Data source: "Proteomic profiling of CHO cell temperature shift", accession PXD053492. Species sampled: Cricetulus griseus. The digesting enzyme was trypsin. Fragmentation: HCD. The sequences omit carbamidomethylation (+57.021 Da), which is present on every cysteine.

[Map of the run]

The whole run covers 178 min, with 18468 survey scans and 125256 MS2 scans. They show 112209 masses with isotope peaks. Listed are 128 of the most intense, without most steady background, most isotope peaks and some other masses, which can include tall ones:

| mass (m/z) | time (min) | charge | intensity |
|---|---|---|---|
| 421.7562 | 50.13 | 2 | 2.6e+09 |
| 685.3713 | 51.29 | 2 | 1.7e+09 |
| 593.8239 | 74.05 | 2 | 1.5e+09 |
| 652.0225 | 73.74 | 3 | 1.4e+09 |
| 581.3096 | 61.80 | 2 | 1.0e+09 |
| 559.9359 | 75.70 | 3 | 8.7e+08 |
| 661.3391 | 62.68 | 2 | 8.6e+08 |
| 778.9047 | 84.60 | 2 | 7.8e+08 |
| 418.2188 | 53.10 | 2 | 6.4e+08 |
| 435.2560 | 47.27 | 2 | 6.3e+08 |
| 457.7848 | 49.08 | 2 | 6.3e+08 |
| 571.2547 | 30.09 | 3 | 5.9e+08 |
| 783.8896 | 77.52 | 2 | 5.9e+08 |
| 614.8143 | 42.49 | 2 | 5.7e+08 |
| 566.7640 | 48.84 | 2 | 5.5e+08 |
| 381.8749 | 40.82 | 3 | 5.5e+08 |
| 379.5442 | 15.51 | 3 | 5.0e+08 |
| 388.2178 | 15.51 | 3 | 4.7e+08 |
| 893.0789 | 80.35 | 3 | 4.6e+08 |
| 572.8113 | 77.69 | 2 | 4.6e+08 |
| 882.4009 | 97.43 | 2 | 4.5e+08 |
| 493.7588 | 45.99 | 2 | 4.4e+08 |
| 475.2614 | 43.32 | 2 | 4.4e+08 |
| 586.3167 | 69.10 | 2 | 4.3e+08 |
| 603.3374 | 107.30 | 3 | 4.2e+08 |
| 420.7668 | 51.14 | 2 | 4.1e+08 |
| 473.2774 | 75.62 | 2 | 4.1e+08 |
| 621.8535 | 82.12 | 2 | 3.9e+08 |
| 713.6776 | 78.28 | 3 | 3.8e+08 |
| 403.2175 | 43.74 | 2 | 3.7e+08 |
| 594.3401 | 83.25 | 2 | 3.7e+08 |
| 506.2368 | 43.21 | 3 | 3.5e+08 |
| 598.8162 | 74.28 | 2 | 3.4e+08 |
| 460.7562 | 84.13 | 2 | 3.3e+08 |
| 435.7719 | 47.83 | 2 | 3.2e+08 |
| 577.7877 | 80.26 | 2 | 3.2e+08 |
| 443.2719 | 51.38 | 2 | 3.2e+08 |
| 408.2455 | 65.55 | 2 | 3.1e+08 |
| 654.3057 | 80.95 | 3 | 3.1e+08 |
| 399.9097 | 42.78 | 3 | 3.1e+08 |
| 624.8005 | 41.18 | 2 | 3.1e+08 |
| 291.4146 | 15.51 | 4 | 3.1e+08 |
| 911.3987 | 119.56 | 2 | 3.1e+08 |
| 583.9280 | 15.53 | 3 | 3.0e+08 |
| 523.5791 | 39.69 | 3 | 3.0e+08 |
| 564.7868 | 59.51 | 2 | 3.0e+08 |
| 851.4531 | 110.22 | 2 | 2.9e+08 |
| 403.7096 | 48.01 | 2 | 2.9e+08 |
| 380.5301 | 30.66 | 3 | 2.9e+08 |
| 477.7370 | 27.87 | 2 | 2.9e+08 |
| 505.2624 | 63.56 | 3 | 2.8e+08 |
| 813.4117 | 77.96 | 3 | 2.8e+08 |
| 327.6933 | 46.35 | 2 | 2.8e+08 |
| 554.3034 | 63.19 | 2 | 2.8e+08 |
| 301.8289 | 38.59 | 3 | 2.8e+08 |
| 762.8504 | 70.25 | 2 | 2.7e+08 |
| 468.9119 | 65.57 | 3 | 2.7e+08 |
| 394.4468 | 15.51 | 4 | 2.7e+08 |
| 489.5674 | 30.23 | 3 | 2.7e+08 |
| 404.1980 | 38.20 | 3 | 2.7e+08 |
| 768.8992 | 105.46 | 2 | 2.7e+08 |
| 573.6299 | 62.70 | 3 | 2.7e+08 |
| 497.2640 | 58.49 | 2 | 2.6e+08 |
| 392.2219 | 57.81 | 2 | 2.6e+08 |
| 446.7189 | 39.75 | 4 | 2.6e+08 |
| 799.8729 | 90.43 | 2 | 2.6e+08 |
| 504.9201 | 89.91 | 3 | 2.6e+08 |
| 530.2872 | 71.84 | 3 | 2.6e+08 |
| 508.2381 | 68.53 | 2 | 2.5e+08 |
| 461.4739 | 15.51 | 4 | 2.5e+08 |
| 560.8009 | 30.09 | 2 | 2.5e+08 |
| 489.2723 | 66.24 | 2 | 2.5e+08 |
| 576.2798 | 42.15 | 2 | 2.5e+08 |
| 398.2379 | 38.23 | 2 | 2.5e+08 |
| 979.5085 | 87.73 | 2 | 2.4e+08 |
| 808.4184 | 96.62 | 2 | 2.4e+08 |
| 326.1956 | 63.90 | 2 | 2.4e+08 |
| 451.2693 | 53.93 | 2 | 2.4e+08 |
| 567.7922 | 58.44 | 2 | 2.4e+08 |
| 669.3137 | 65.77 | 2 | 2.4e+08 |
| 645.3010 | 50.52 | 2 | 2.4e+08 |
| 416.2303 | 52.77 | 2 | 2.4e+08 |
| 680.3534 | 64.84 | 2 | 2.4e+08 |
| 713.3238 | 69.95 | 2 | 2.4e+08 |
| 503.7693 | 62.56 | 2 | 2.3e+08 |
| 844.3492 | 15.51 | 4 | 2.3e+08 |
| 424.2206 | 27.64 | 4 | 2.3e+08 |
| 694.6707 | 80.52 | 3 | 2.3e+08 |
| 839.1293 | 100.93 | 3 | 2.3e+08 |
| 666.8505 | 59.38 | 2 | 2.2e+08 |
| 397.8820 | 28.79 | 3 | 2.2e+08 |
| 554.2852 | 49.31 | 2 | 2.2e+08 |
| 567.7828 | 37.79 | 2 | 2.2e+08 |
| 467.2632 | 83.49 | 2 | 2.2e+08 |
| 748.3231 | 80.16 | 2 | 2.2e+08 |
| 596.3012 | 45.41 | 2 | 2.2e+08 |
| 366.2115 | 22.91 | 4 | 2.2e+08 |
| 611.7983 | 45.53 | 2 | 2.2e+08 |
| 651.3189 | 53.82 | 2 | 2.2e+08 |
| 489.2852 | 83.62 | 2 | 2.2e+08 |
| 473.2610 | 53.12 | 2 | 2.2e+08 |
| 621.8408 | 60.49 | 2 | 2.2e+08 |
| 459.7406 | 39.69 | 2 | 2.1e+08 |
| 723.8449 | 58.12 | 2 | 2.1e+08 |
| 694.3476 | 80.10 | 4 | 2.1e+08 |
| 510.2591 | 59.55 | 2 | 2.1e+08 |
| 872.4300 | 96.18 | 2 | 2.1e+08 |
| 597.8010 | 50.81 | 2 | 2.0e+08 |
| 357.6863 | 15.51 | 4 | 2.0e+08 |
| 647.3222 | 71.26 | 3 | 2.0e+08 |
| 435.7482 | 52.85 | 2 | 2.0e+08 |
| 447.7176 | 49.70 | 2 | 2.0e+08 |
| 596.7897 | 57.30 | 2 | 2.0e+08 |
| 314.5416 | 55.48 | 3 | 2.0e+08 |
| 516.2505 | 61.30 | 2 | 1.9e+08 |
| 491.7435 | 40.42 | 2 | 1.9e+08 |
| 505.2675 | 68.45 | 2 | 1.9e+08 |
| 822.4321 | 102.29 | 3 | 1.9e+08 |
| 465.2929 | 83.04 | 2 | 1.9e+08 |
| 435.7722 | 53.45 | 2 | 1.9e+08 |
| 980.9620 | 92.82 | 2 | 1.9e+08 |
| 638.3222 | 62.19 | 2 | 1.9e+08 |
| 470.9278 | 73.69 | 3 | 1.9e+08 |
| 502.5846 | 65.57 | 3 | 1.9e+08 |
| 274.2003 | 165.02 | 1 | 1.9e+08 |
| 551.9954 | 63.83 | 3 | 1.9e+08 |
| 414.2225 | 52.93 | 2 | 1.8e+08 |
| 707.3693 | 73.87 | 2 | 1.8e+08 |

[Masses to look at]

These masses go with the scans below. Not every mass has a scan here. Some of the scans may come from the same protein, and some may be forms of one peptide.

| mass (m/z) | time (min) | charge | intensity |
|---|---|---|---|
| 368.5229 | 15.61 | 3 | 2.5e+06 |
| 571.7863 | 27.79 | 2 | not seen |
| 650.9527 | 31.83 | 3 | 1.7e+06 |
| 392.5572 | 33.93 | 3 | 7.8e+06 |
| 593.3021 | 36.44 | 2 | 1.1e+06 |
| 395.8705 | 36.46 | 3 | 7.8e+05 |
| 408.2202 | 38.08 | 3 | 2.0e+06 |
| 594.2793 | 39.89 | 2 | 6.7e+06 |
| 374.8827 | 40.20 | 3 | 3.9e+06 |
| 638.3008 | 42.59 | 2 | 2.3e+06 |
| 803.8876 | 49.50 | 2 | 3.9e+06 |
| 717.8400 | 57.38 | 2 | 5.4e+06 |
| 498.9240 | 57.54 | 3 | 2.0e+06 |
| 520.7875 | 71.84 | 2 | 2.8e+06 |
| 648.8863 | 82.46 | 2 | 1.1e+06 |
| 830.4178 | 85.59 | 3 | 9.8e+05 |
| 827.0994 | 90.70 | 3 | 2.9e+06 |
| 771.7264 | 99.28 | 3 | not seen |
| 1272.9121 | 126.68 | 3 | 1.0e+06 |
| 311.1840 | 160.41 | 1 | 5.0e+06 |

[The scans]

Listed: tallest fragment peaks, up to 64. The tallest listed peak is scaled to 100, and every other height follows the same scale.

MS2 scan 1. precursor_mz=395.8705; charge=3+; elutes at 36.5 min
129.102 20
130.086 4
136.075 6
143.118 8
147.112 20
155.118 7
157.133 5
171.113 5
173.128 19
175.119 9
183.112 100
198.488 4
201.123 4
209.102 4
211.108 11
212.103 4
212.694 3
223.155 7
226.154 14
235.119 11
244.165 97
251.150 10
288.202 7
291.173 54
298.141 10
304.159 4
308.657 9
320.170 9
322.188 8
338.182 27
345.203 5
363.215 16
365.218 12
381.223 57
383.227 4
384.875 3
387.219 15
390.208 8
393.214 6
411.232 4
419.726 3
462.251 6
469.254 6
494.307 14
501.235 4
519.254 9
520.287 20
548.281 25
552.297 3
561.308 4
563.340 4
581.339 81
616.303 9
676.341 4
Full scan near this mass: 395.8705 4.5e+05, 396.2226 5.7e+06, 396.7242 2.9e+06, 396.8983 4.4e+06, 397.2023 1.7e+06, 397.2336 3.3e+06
Best match: HIAFTPESQR
Match confidence: probable
Fragment ions:
ion	m/z
b2	251.150
y4	519.254
y1	175.119
y5 2+	308.657
y5	616.303
y3	390.208
b3	322.188
a2	223.155
b4	469.254
y4-H2O	501.235
b5-H2O	552.297

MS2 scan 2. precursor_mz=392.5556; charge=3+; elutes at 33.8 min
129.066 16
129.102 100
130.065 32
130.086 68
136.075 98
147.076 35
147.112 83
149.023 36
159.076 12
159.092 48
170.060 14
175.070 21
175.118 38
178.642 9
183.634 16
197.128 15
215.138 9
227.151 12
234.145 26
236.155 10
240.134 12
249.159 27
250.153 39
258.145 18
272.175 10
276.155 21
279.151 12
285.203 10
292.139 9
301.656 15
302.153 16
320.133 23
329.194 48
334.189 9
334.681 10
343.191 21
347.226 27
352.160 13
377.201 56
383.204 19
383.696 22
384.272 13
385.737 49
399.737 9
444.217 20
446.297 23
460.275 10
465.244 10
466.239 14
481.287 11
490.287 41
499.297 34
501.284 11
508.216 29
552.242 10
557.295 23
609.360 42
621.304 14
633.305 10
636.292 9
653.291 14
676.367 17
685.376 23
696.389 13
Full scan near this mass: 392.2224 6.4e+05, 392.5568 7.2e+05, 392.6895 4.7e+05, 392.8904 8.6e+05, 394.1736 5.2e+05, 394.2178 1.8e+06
Best match: RKVDWLTEK selected as M+1
Match confidence: probable
Fragment ions:
ion	m/z
y1-H2O	129.102
y1	147.112
y1-NH3	130.086
y3	377.201
imm(W)	159.092
y4	490.287
b4 2+	250.153
b4	499.297
b5	685.376
b5 2+	343.191
y2	276.155
y2-H2O	258.145
y5	676.367
b3-H2O 2+	183.634
b3	384.272
b4-H2O	481.287
b5-NH3 2+	334.681
b2	285.203
b5-H2O 2+	334.189
b6 2+	399.737

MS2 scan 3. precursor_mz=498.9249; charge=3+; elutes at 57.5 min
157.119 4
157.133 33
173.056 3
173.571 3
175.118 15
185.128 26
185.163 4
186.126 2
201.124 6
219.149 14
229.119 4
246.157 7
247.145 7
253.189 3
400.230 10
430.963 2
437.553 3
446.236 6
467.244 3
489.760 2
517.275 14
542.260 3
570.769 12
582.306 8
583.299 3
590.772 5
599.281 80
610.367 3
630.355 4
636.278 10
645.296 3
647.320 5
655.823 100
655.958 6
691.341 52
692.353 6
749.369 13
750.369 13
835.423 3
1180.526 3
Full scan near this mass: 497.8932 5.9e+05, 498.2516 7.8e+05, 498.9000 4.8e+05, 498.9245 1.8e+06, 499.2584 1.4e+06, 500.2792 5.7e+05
Best match: LALGGCANRPFYR
Match confidence: confident
Fragment ions:
ion	m/z
y11 2+	655.823
y10 2+	599.281
y12 2+	691.341
a2	157.133
b2	185.128
y1	175.118
y9 2+	570.769
y4	582.306
y10-NH3 2+	590.772
y6-NH3	835.423
y11 3+	437.553
y8 2+	542.260
y10-NH3	1180.526

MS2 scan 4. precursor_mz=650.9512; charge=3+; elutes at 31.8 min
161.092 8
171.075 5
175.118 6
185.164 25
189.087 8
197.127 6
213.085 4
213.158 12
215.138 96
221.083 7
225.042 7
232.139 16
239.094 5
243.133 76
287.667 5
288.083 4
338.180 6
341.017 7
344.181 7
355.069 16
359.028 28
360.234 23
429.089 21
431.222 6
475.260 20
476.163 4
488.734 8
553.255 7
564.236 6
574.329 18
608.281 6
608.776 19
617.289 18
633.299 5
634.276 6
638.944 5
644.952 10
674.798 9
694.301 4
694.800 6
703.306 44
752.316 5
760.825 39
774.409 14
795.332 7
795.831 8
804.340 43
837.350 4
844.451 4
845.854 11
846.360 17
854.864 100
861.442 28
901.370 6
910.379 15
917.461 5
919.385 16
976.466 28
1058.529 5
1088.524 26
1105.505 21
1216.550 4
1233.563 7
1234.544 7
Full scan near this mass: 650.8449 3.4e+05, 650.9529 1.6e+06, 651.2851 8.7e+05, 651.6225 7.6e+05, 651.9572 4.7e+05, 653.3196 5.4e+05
Best match: LETSDGDQEDSAEVDKGR
Match confidence: confident
Fragment ions:
ion	m/z
y16 2+	854.864
a2	215.138
b2	243.133
y13 2+	703.306
y15 2+	804.340
y14 2+	760.825
y8	861.442
y9	976.466
y3	360.234
y10	1105.505
y4	475.260
y11-NH3 2+	608.776
y5	574.329
y11 2+	617.289
y16-H2O 2+ M+1	846.360
y17 2+	919.385
y2	232.139
y17-H2O 2+	910.379
y7	774.409
y16-H2O 2+	845.854
prec-H2O 3+	644.952
y12 2+	674.798
internal-TS	189.087
y15-NH3 2+	795.831
internal-TS-CO	161.092
y9 2+	488.734
y15-H2O 2+	795.332
b3	344.181
y10 2+	553.255
y11	1233.563
y13-NH3 2+	694.800
y1	175.118
y11-H2O 2+	608.281
internal-TS-H2O	171.075
y14-NH3 2+	752.316
y5 2+	287.667
internal-DGD	288.083
y11-NH3	1216.550
y13-H2O 2+	694.301

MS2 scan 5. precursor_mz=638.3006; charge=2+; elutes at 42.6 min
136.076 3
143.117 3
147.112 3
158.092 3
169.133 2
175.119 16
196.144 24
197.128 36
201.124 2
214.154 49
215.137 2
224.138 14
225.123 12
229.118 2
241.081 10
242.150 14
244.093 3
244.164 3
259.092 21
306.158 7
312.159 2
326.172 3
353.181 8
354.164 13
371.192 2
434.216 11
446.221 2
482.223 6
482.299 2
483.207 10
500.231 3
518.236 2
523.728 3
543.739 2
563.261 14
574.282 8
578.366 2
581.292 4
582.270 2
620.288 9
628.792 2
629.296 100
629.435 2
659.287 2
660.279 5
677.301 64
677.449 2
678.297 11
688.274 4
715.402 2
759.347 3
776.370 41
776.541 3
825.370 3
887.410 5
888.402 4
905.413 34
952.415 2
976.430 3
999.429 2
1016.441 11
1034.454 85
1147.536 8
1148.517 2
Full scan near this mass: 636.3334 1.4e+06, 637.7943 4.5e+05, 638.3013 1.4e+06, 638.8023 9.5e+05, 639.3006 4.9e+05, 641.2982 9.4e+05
Best match: QIEEVNEQMR
Match confidence: confident
Fragment ions:
ion	m/z
prec-H2O 2+	629.296
y8	1034.454
y5	677.301
a2	214.154
y6	776.370
y7	905.413
internal-EE	259.092
y1	175.119
b2	242.150
b2-H2O	224.138
y4	563.261
b3-NH3	354.164
b2-NH3	225.123
y3	434.216
y8-H2O	1016.441
b4-NH3	483.207
internal-EE-H2O	241.081
y9	1147.536
b3-H2O	353.181
y2	306.158
b4-H2O	482.223
y5-NH3	660.279
y7-H2O	887.410
b5-H2O	581.292
b4	500.231
y6-NH3	759.347
y1-NH3	158.092
internal-NE	244.093
b3	371.192
b5-NH3	582.270
internal-EV	229.118
internal-EV-CO	201.124
y5-H2O	659.287

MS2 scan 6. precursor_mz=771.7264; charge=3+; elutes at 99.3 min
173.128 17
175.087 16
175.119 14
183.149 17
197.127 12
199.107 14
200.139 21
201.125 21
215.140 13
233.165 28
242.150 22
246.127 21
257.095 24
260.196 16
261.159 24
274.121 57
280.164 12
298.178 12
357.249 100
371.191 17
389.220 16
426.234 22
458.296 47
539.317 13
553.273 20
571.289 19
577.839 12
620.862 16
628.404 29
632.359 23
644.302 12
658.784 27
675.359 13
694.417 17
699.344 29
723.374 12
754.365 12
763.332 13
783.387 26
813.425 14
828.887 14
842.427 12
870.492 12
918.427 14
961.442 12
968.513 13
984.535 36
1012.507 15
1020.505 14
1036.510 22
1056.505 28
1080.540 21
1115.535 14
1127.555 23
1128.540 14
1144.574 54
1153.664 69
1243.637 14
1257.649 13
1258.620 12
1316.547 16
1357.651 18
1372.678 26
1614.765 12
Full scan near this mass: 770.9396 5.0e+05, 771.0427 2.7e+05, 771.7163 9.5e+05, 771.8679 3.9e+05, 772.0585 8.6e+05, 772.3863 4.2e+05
Best match: LCPTVQLEDICNNQGLTPLK
Match confidence: probable
Fragment ions:
ion	m/z
y3	357.249
b2	274.121
y10	1144.574
y4	458.296
y9	984.535
b6	699.344
y6	628.404
b9	1056.505
y12	1372.678
y10-NH3	1127.555
internal-PTVQ	426.234
a2	246.127
b5-H2O	553.273
b5	571.289
internal-QLE	371.191
y2	260.196
y11	1257.649
internal-PTVQL	539.317
y8	870.492

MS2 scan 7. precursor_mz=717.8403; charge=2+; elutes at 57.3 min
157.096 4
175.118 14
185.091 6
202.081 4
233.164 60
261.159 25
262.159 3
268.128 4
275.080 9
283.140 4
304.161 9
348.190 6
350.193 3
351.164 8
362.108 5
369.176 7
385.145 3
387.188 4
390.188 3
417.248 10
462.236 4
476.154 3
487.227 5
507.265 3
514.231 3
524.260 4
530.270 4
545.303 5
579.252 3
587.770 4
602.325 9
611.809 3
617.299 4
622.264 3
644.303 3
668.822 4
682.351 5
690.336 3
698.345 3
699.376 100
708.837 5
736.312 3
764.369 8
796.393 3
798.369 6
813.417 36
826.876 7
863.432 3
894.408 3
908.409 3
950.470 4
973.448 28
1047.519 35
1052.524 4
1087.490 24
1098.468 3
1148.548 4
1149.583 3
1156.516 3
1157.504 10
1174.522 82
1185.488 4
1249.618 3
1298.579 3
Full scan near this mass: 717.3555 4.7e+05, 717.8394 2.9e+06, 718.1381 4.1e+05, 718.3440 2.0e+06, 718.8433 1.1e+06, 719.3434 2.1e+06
Best match: FLSNCNPGQLER
Match confidence: confident
Fragment ions:
ion	m/z
y6	699.376
y10	1174.522
a2	233.164
y7	813.417
y8	973.448
b2	261.159
y9	1087.490
y1	175.118
y3	417.248
y10-NH3	1157.504
y5	602.325
y2	304.161
internal-NC	275.080
b3	348.190
prec-H2O 2+	708.837
y6-NH3	682.351
y4	545.303
y8 2+	487.227
internal-SN	202.081
b4	462.236
internal-PGQ	283.140
y10 2+	587.770
y7-NH3	796.393
y10-NH3 2+	579.252
y10-H2O	1156.516
internal-SNCN	476.154
y6 2+	350.193
y11 2+	644.303
b5	622.264
b6	736.312

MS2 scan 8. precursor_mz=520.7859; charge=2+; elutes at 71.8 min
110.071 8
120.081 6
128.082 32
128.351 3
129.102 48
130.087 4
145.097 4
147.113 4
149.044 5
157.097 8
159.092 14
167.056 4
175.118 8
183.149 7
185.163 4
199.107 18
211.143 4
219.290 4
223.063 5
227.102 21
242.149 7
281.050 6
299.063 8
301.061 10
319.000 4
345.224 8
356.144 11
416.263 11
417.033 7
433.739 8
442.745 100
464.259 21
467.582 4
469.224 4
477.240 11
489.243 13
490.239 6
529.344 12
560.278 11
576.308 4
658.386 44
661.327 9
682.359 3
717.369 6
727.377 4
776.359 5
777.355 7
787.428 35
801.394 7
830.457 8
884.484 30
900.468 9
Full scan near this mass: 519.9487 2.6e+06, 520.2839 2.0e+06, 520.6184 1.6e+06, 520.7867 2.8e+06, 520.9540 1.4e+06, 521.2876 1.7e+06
Best match: GVPEELAGLR
Match confidence: confident
Fragment ions:
ion	m/z
y8 2+	442.745
a2	129.102
y6	658.386
y7	787.428
y8	884.484
internal-PE	227.102
internal-PE-CO	199.107
y5	529.344
y4	416.263
internal-PEE	356.144
y8-H2O 2+	433.739
y1	175.118
b2	157.097
y3	345.224
internal-LAG	242.149

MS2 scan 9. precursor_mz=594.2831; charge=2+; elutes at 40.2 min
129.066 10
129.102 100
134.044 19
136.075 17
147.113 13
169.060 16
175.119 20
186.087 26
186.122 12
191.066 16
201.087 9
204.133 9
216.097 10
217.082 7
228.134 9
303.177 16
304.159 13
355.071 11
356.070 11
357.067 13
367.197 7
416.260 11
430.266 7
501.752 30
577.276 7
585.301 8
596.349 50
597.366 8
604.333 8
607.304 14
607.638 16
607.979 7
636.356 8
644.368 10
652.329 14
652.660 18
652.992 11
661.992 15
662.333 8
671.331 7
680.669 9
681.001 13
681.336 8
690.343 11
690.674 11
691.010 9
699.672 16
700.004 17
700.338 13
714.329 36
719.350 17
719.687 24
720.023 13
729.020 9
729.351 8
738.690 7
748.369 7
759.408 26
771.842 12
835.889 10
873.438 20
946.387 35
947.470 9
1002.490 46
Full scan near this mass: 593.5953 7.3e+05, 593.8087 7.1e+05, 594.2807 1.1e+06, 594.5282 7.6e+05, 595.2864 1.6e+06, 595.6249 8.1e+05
Best match: GQENDDLIQR
Match confidence: confident
Fragment ions:
ion	m/z
y8	1002.490
y8 2+	501.752
y6	759.408
b2	186.087
y1	175.119
y7	873.438
y2	303.177
b2-NH3	169.060
y3	416.260
y5	644.368

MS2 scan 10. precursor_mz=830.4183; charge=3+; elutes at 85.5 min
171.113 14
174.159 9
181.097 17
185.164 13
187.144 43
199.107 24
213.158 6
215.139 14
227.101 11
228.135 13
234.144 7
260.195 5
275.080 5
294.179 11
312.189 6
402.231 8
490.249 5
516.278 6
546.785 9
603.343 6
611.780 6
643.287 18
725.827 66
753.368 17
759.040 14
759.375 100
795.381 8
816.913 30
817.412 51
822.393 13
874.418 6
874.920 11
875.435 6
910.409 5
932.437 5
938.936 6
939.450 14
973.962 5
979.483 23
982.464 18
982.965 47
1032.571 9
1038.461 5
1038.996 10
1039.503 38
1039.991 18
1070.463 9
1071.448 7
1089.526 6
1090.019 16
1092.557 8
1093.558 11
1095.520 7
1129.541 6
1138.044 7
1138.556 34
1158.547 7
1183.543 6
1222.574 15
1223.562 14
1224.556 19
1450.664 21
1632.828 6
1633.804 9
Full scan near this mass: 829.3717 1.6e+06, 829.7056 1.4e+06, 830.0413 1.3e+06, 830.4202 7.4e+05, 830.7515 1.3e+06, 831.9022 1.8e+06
Best match: TLPTLSEDPSGEGILGYDKNPASK
Match confidence: confident
Fragment ions:
ion	m/z
y15-H2O 2+	759.375
y16 2+ M+1	817.412
a2	187.144
y16 2+	816.913
y9	979.483
internal-PTLSED	643.287
y19 2+	982.464
y21 2+ M+1	1090.019
y22 3+	759.040
b2	215.139
b3-H2O	294.179
y17 2+ M+1	874.920
y20 2+	1038.996
y10 2+	546.785
y4	402.231
y10	1092.557
y22 2+	1138.044
y2	234.144
y18 2+	938.936
y21 2+	1089.526
y17 2+	874.418
b3	312.189
y16	1632.828
y22-NH3 2+	1129.541
y5	516.278
y19-NH3 2+	973.962
y9 2+	490.249

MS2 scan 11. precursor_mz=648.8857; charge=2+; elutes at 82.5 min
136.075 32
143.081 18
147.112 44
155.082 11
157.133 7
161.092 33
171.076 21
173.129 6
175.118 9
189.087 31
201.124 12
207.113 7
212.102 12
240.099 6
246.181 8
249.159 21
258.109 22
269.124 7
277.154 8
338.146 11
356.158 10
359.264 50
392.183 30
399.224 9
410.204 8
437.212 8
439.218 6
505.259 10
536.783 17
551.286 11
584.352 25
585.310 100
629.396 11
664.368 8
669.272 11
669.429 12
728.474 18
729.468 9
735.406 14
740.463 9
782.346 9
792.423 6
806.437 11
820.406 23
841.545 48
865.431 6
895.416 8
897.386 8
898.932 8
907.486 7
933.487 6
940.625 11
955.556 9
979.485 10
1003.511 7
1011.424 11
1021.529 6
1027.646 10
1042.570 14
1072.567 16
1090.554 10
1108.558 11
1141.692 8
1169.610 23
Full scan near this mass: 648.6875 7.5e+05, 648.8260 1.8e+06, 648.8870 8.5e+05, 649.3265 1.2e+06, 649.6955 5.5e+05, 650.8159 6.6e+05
Best match: GPNSVLVQQLIK selected as M+1
Match confidence: confident
Fragment ions:
ion	m/z
y7	841.545
y1	147.112
y6	728.474
y8	940.625
y5	629.396
b6-NH3	551.286
b4-H2O	338.146
b2	155.082
y9	1027.646
b4	356.158
y10	1141.692
b5-H2O	437.212
b3	269.124

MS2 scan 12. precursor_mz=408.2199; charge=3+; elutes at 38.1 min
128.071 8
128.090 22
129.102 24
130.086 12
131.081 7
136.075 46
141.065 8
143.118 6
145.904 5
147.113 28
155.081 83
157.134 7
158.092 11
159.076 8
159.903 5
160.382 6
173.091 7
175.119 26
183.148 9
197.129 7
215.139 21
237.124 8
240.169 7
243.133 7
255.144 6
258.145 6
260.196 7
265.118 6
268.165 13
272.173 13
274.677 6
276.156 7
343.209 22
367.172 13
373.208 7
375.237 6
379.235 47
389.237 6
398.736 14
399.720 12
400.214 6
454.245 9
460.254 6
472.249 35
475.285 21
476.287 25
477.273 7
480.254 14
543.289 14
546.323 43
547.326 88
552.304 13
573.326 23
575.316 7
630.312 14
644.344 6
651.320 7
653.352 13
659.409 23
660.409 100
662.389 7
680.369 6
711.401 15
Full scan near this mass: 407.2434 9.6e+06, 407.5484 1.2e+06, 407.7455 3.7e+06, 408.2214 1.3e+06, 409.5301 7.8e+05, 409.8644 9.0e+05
Best match: ATHGILSAEAPR
Match confidence: confident
Fragment ions:
ion	m/z
b2-H2O	155.081
y4	472.249
y1	175.119
y3	343.209
b5	480.254
y6	630.312
y5	543.289
y2	272.173
b4	367.172
y1-NH3	158.092
y4-H2O	454.245
b2	173.091
b7	680.369
y2-NH3	255.144

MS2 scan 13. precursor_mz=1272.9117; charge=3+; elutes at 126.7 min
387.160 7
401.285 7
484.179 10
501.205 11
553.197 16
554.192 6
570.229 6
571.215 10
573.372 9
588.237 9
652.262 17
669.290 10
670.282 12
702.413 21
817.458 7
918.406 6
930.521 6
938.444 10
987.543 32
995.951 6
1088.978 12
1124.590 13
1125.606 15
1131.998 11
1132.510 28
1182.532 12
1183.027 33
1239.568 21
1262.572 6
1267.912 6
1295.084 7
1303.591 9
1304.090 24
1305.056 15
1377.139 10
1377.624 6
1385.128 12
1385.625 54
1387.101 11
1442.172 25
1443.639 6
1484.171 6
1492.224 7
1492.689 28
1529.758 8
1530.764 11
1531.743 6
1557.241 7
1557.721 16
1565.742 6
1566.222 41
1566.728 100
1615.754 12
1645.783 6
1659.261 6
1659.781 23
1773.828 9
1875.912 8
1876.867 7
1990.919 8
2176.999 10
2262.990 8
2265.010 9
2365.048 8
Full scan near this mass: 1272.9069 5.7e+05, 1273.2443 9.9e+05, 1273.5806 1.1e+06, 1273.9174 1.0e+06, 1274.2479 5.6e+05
Best match: SGQNNSVFTLYELTSGEDTEDEEFHGLDEATLLR
Match confidence: probable
Fragment ions:
ion	m/z
y9	987.543
y20 2+ M+1	1132.510
y23 2+ M+1	1304.090
y6	702.413
y10	1124.590
y24 2+	1385.128
y21 2+	1182.532
b7-NH3	670.282
b5	501.205
y13 M+1	1530.764
y20 2+	1131.998
b6-NH3	571.215
b7-H2O	669.290
b5-NH3	484.179
y5	573.372
y23 2+	1303.591
y15	1773.828
b6	588.237
y20	2262.990
y13	1529.758
b4	387.160
y23-NH3 2+	1295.084
y3	401.285
y27 2+	1565.742
b9-NH3	918.406
y8	930.521
b6-H2O	570.229

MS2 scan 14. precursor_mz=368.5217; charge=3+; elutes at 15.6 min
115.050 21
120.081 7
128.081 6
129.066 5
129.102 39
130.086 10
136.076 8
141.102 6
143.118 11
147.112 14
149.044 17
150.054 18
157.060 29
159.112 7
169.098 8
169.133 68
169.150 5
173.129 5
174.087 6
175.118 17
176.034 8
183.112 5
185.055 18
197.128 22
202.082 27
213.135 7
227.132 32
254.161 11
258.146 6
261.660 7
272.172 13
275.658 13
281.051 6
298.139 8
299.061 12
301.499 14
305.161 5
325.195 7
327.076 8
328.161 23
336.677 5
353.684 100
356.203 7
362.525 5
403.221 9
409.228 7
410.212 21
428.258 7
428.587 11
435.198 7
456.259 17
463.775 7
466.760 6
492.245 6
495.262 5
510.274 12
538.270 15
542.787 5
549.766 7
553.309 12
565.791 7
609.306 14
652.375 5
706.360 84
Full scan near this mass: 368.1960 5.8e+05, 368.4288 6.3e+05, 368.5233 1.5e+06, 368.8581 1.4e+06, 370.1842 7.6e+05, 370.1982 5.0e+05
Best match: SNPVPAEHPR
Match confidence: confident
Fragment ions:
ion	m/z
y6 2+	353.684
y6	706.360
b2	202.082
b2-NH3	185.055
y1	175.118
y4	538.270
y5	609.306
y8 3+	301.499
y2	272.172
y2-H2O	254.161
y7 2+	403.221
internal-PAE	298.139
internal-PAEH	435.198
y3	409.228
a2	174.087
b5	495.262
y5 2+	305.161
prec-H2O 3+	362.525

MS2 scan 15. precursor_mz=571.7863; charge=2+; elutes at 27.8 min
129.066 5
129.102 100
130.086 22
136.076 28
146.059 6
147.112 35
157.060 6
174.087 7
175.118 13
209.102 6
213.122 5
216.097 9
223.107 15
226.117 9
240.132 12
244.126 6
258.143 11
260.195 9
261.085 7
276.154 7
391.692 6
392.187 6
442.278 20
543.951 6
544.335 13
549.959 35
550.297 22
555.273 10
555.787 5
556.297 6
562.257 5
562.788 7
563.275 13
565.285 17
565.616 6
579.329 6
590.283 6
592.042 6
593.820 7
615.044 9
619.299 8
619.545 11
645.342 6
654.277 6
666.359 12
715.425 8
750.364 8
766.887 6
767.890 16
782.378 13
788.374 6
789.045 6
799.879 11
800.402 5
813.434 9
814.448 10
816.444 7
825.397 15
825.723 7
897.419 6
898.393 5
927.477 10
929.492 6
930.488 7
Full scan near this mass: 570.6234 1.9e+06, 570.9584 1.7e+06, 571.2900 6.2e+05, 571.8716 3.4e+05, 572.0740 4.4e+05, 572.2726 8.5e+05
Best match: NTNFSHPAVR
Match confidence: probable
Fragment ions:
ion	m/z
y4	442.278
prec-NH3 2+	563.275
y1	175.118
y6	666.359
y8	927.477
b2	216.097
y7	813.434
prec-H2O 2+	562.788
y5	579.329

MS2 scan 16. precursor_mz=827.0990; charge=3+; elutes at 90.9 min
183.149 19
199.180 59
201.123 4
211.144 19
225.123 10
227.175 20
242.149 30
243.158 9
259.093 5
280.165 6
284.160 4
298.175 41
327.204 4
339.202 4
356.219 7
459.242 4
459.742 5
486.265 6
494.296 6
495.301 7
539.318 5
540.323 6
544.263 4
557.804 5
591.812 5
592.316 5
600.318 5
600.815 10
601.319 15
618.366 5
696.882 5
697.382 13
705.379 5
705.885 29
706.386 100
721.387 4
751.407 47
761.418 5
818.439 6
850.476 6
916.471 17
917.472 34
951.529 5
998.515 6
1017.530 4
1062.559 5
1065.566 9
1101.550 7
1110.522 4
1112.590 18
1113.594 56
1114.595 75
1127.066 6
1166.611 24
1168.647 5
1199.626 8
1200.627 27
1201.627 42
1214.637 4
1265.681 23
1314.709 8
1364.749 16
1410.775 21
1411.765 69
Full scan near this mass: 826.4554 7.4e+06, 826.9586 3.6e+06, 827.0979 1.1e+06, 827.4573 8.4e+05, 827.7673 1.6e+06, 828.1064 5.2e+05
Best match: LIEESSIDEVVVTNTVPHELQK
Match confidence: probable
Fragment ions:
ion	m/z
a2	199.180
y6	751.407
internal-TVP	298.175
y10	1166.611
y11	1265.681
b2	227.175
y12	1364.749
y9	1065.566
b3	356.219
y20 2+	1127.066
internal-TVP-H2O	280.165
y7	850.476
y8	951.529
Another precursor seems to contribute: LQPLSPVPSDIEISR (2+, m/z 825.95): b2 242.149, b3 339.202, b5 539.318, y8 916.471, y10 1112.590, y11 1199.626

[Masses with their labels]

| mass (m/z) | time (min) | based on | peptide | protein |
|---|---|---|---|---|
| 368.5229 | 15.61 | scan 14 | SNPVPAEHPR | Dap3 |
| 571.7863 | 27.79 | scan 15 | NTNFSHPAVR | Dap3 |
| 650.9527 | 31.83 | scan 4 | LETSDGDQEDSAEVDKGR | Trpv2 |
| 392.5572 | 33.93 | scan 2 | RKVDWLTEK selected as M+1 | RNA helicase (A0A8C2LSK1) |
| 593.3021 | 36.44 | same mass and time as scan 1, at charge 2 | HIAFTPESQR | Ppp6r3 |
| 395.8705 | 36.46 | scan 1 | HIAFTPESQR | Ppp6r3 |
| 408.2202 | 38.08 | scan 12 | ATHGILSAEAPR | Prpsap1 |
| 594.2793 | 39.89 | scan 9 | GQENDDLIQR | Mapre2 |
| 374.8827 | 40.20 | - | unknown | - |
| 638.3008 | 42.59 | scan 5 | QIEEVNEQMR | Dnajc2 |
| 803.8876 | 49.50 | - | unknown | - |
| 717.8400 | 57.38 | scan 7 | FLSNCNPGQLER | Dap3 |
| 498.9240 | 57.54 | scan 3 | LALGGCANRPFYR | Mrps16 |
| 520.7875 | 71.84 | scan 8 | GVPEELAGLR | Trpv2 |
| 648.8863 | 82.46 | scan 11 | GPNSVLVQQLIK selected as M+1 | Ppp6r3 |
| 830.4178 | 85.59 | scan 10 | TLPTLSEDPSGEGILGYDKNPASK | Trpv2 |
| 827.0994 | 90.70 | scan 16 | LIEESSIDEVVVTNTVPHELQK | Prpsap1 |
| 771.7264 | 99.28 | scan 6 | LCPTVQLEDICNNQGLTPLK | Trpv2 |
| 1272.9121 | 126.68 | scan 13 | SGQNNSVFTLYELTSGEDTEDEEFHGLDEATLLR | Vps25 |
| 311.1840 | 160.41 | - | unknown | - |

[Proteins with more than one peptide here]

- Scans 1 and 11: 2 peptides of Serine/threonine-protein phosphatase 6 regulatory subunit 3 isoform X1 (Ppp6r3, A0A9J7JKW5). These scans cover residues 475-486 and 627-636 of its 889 residues.
- Scans 4, 6, 8 and 10: 4 peptides of Transient receptor potential cation channel subfamily V member 2 (Trpv2, A0A8C2MCB2). These scans cover residues 12-29, 82-91, 276-295 and 713-736 of its 756 residues.
- Scans 7, 14 and 15: 3 peptides of Small ribosomal subunit protein mS29 (Dap3, G3HC35). These scans cover residues 30-39, 107-116 and 375-386 of its 391 residues.
- Scans 12 and 16: 2 peptides of Phosphoribosyl pyrophosphate synthetase-associated protein 1 (Prpsap1, A0A8C2QCU3). These scans cover residues 313-346 of its 385 residues.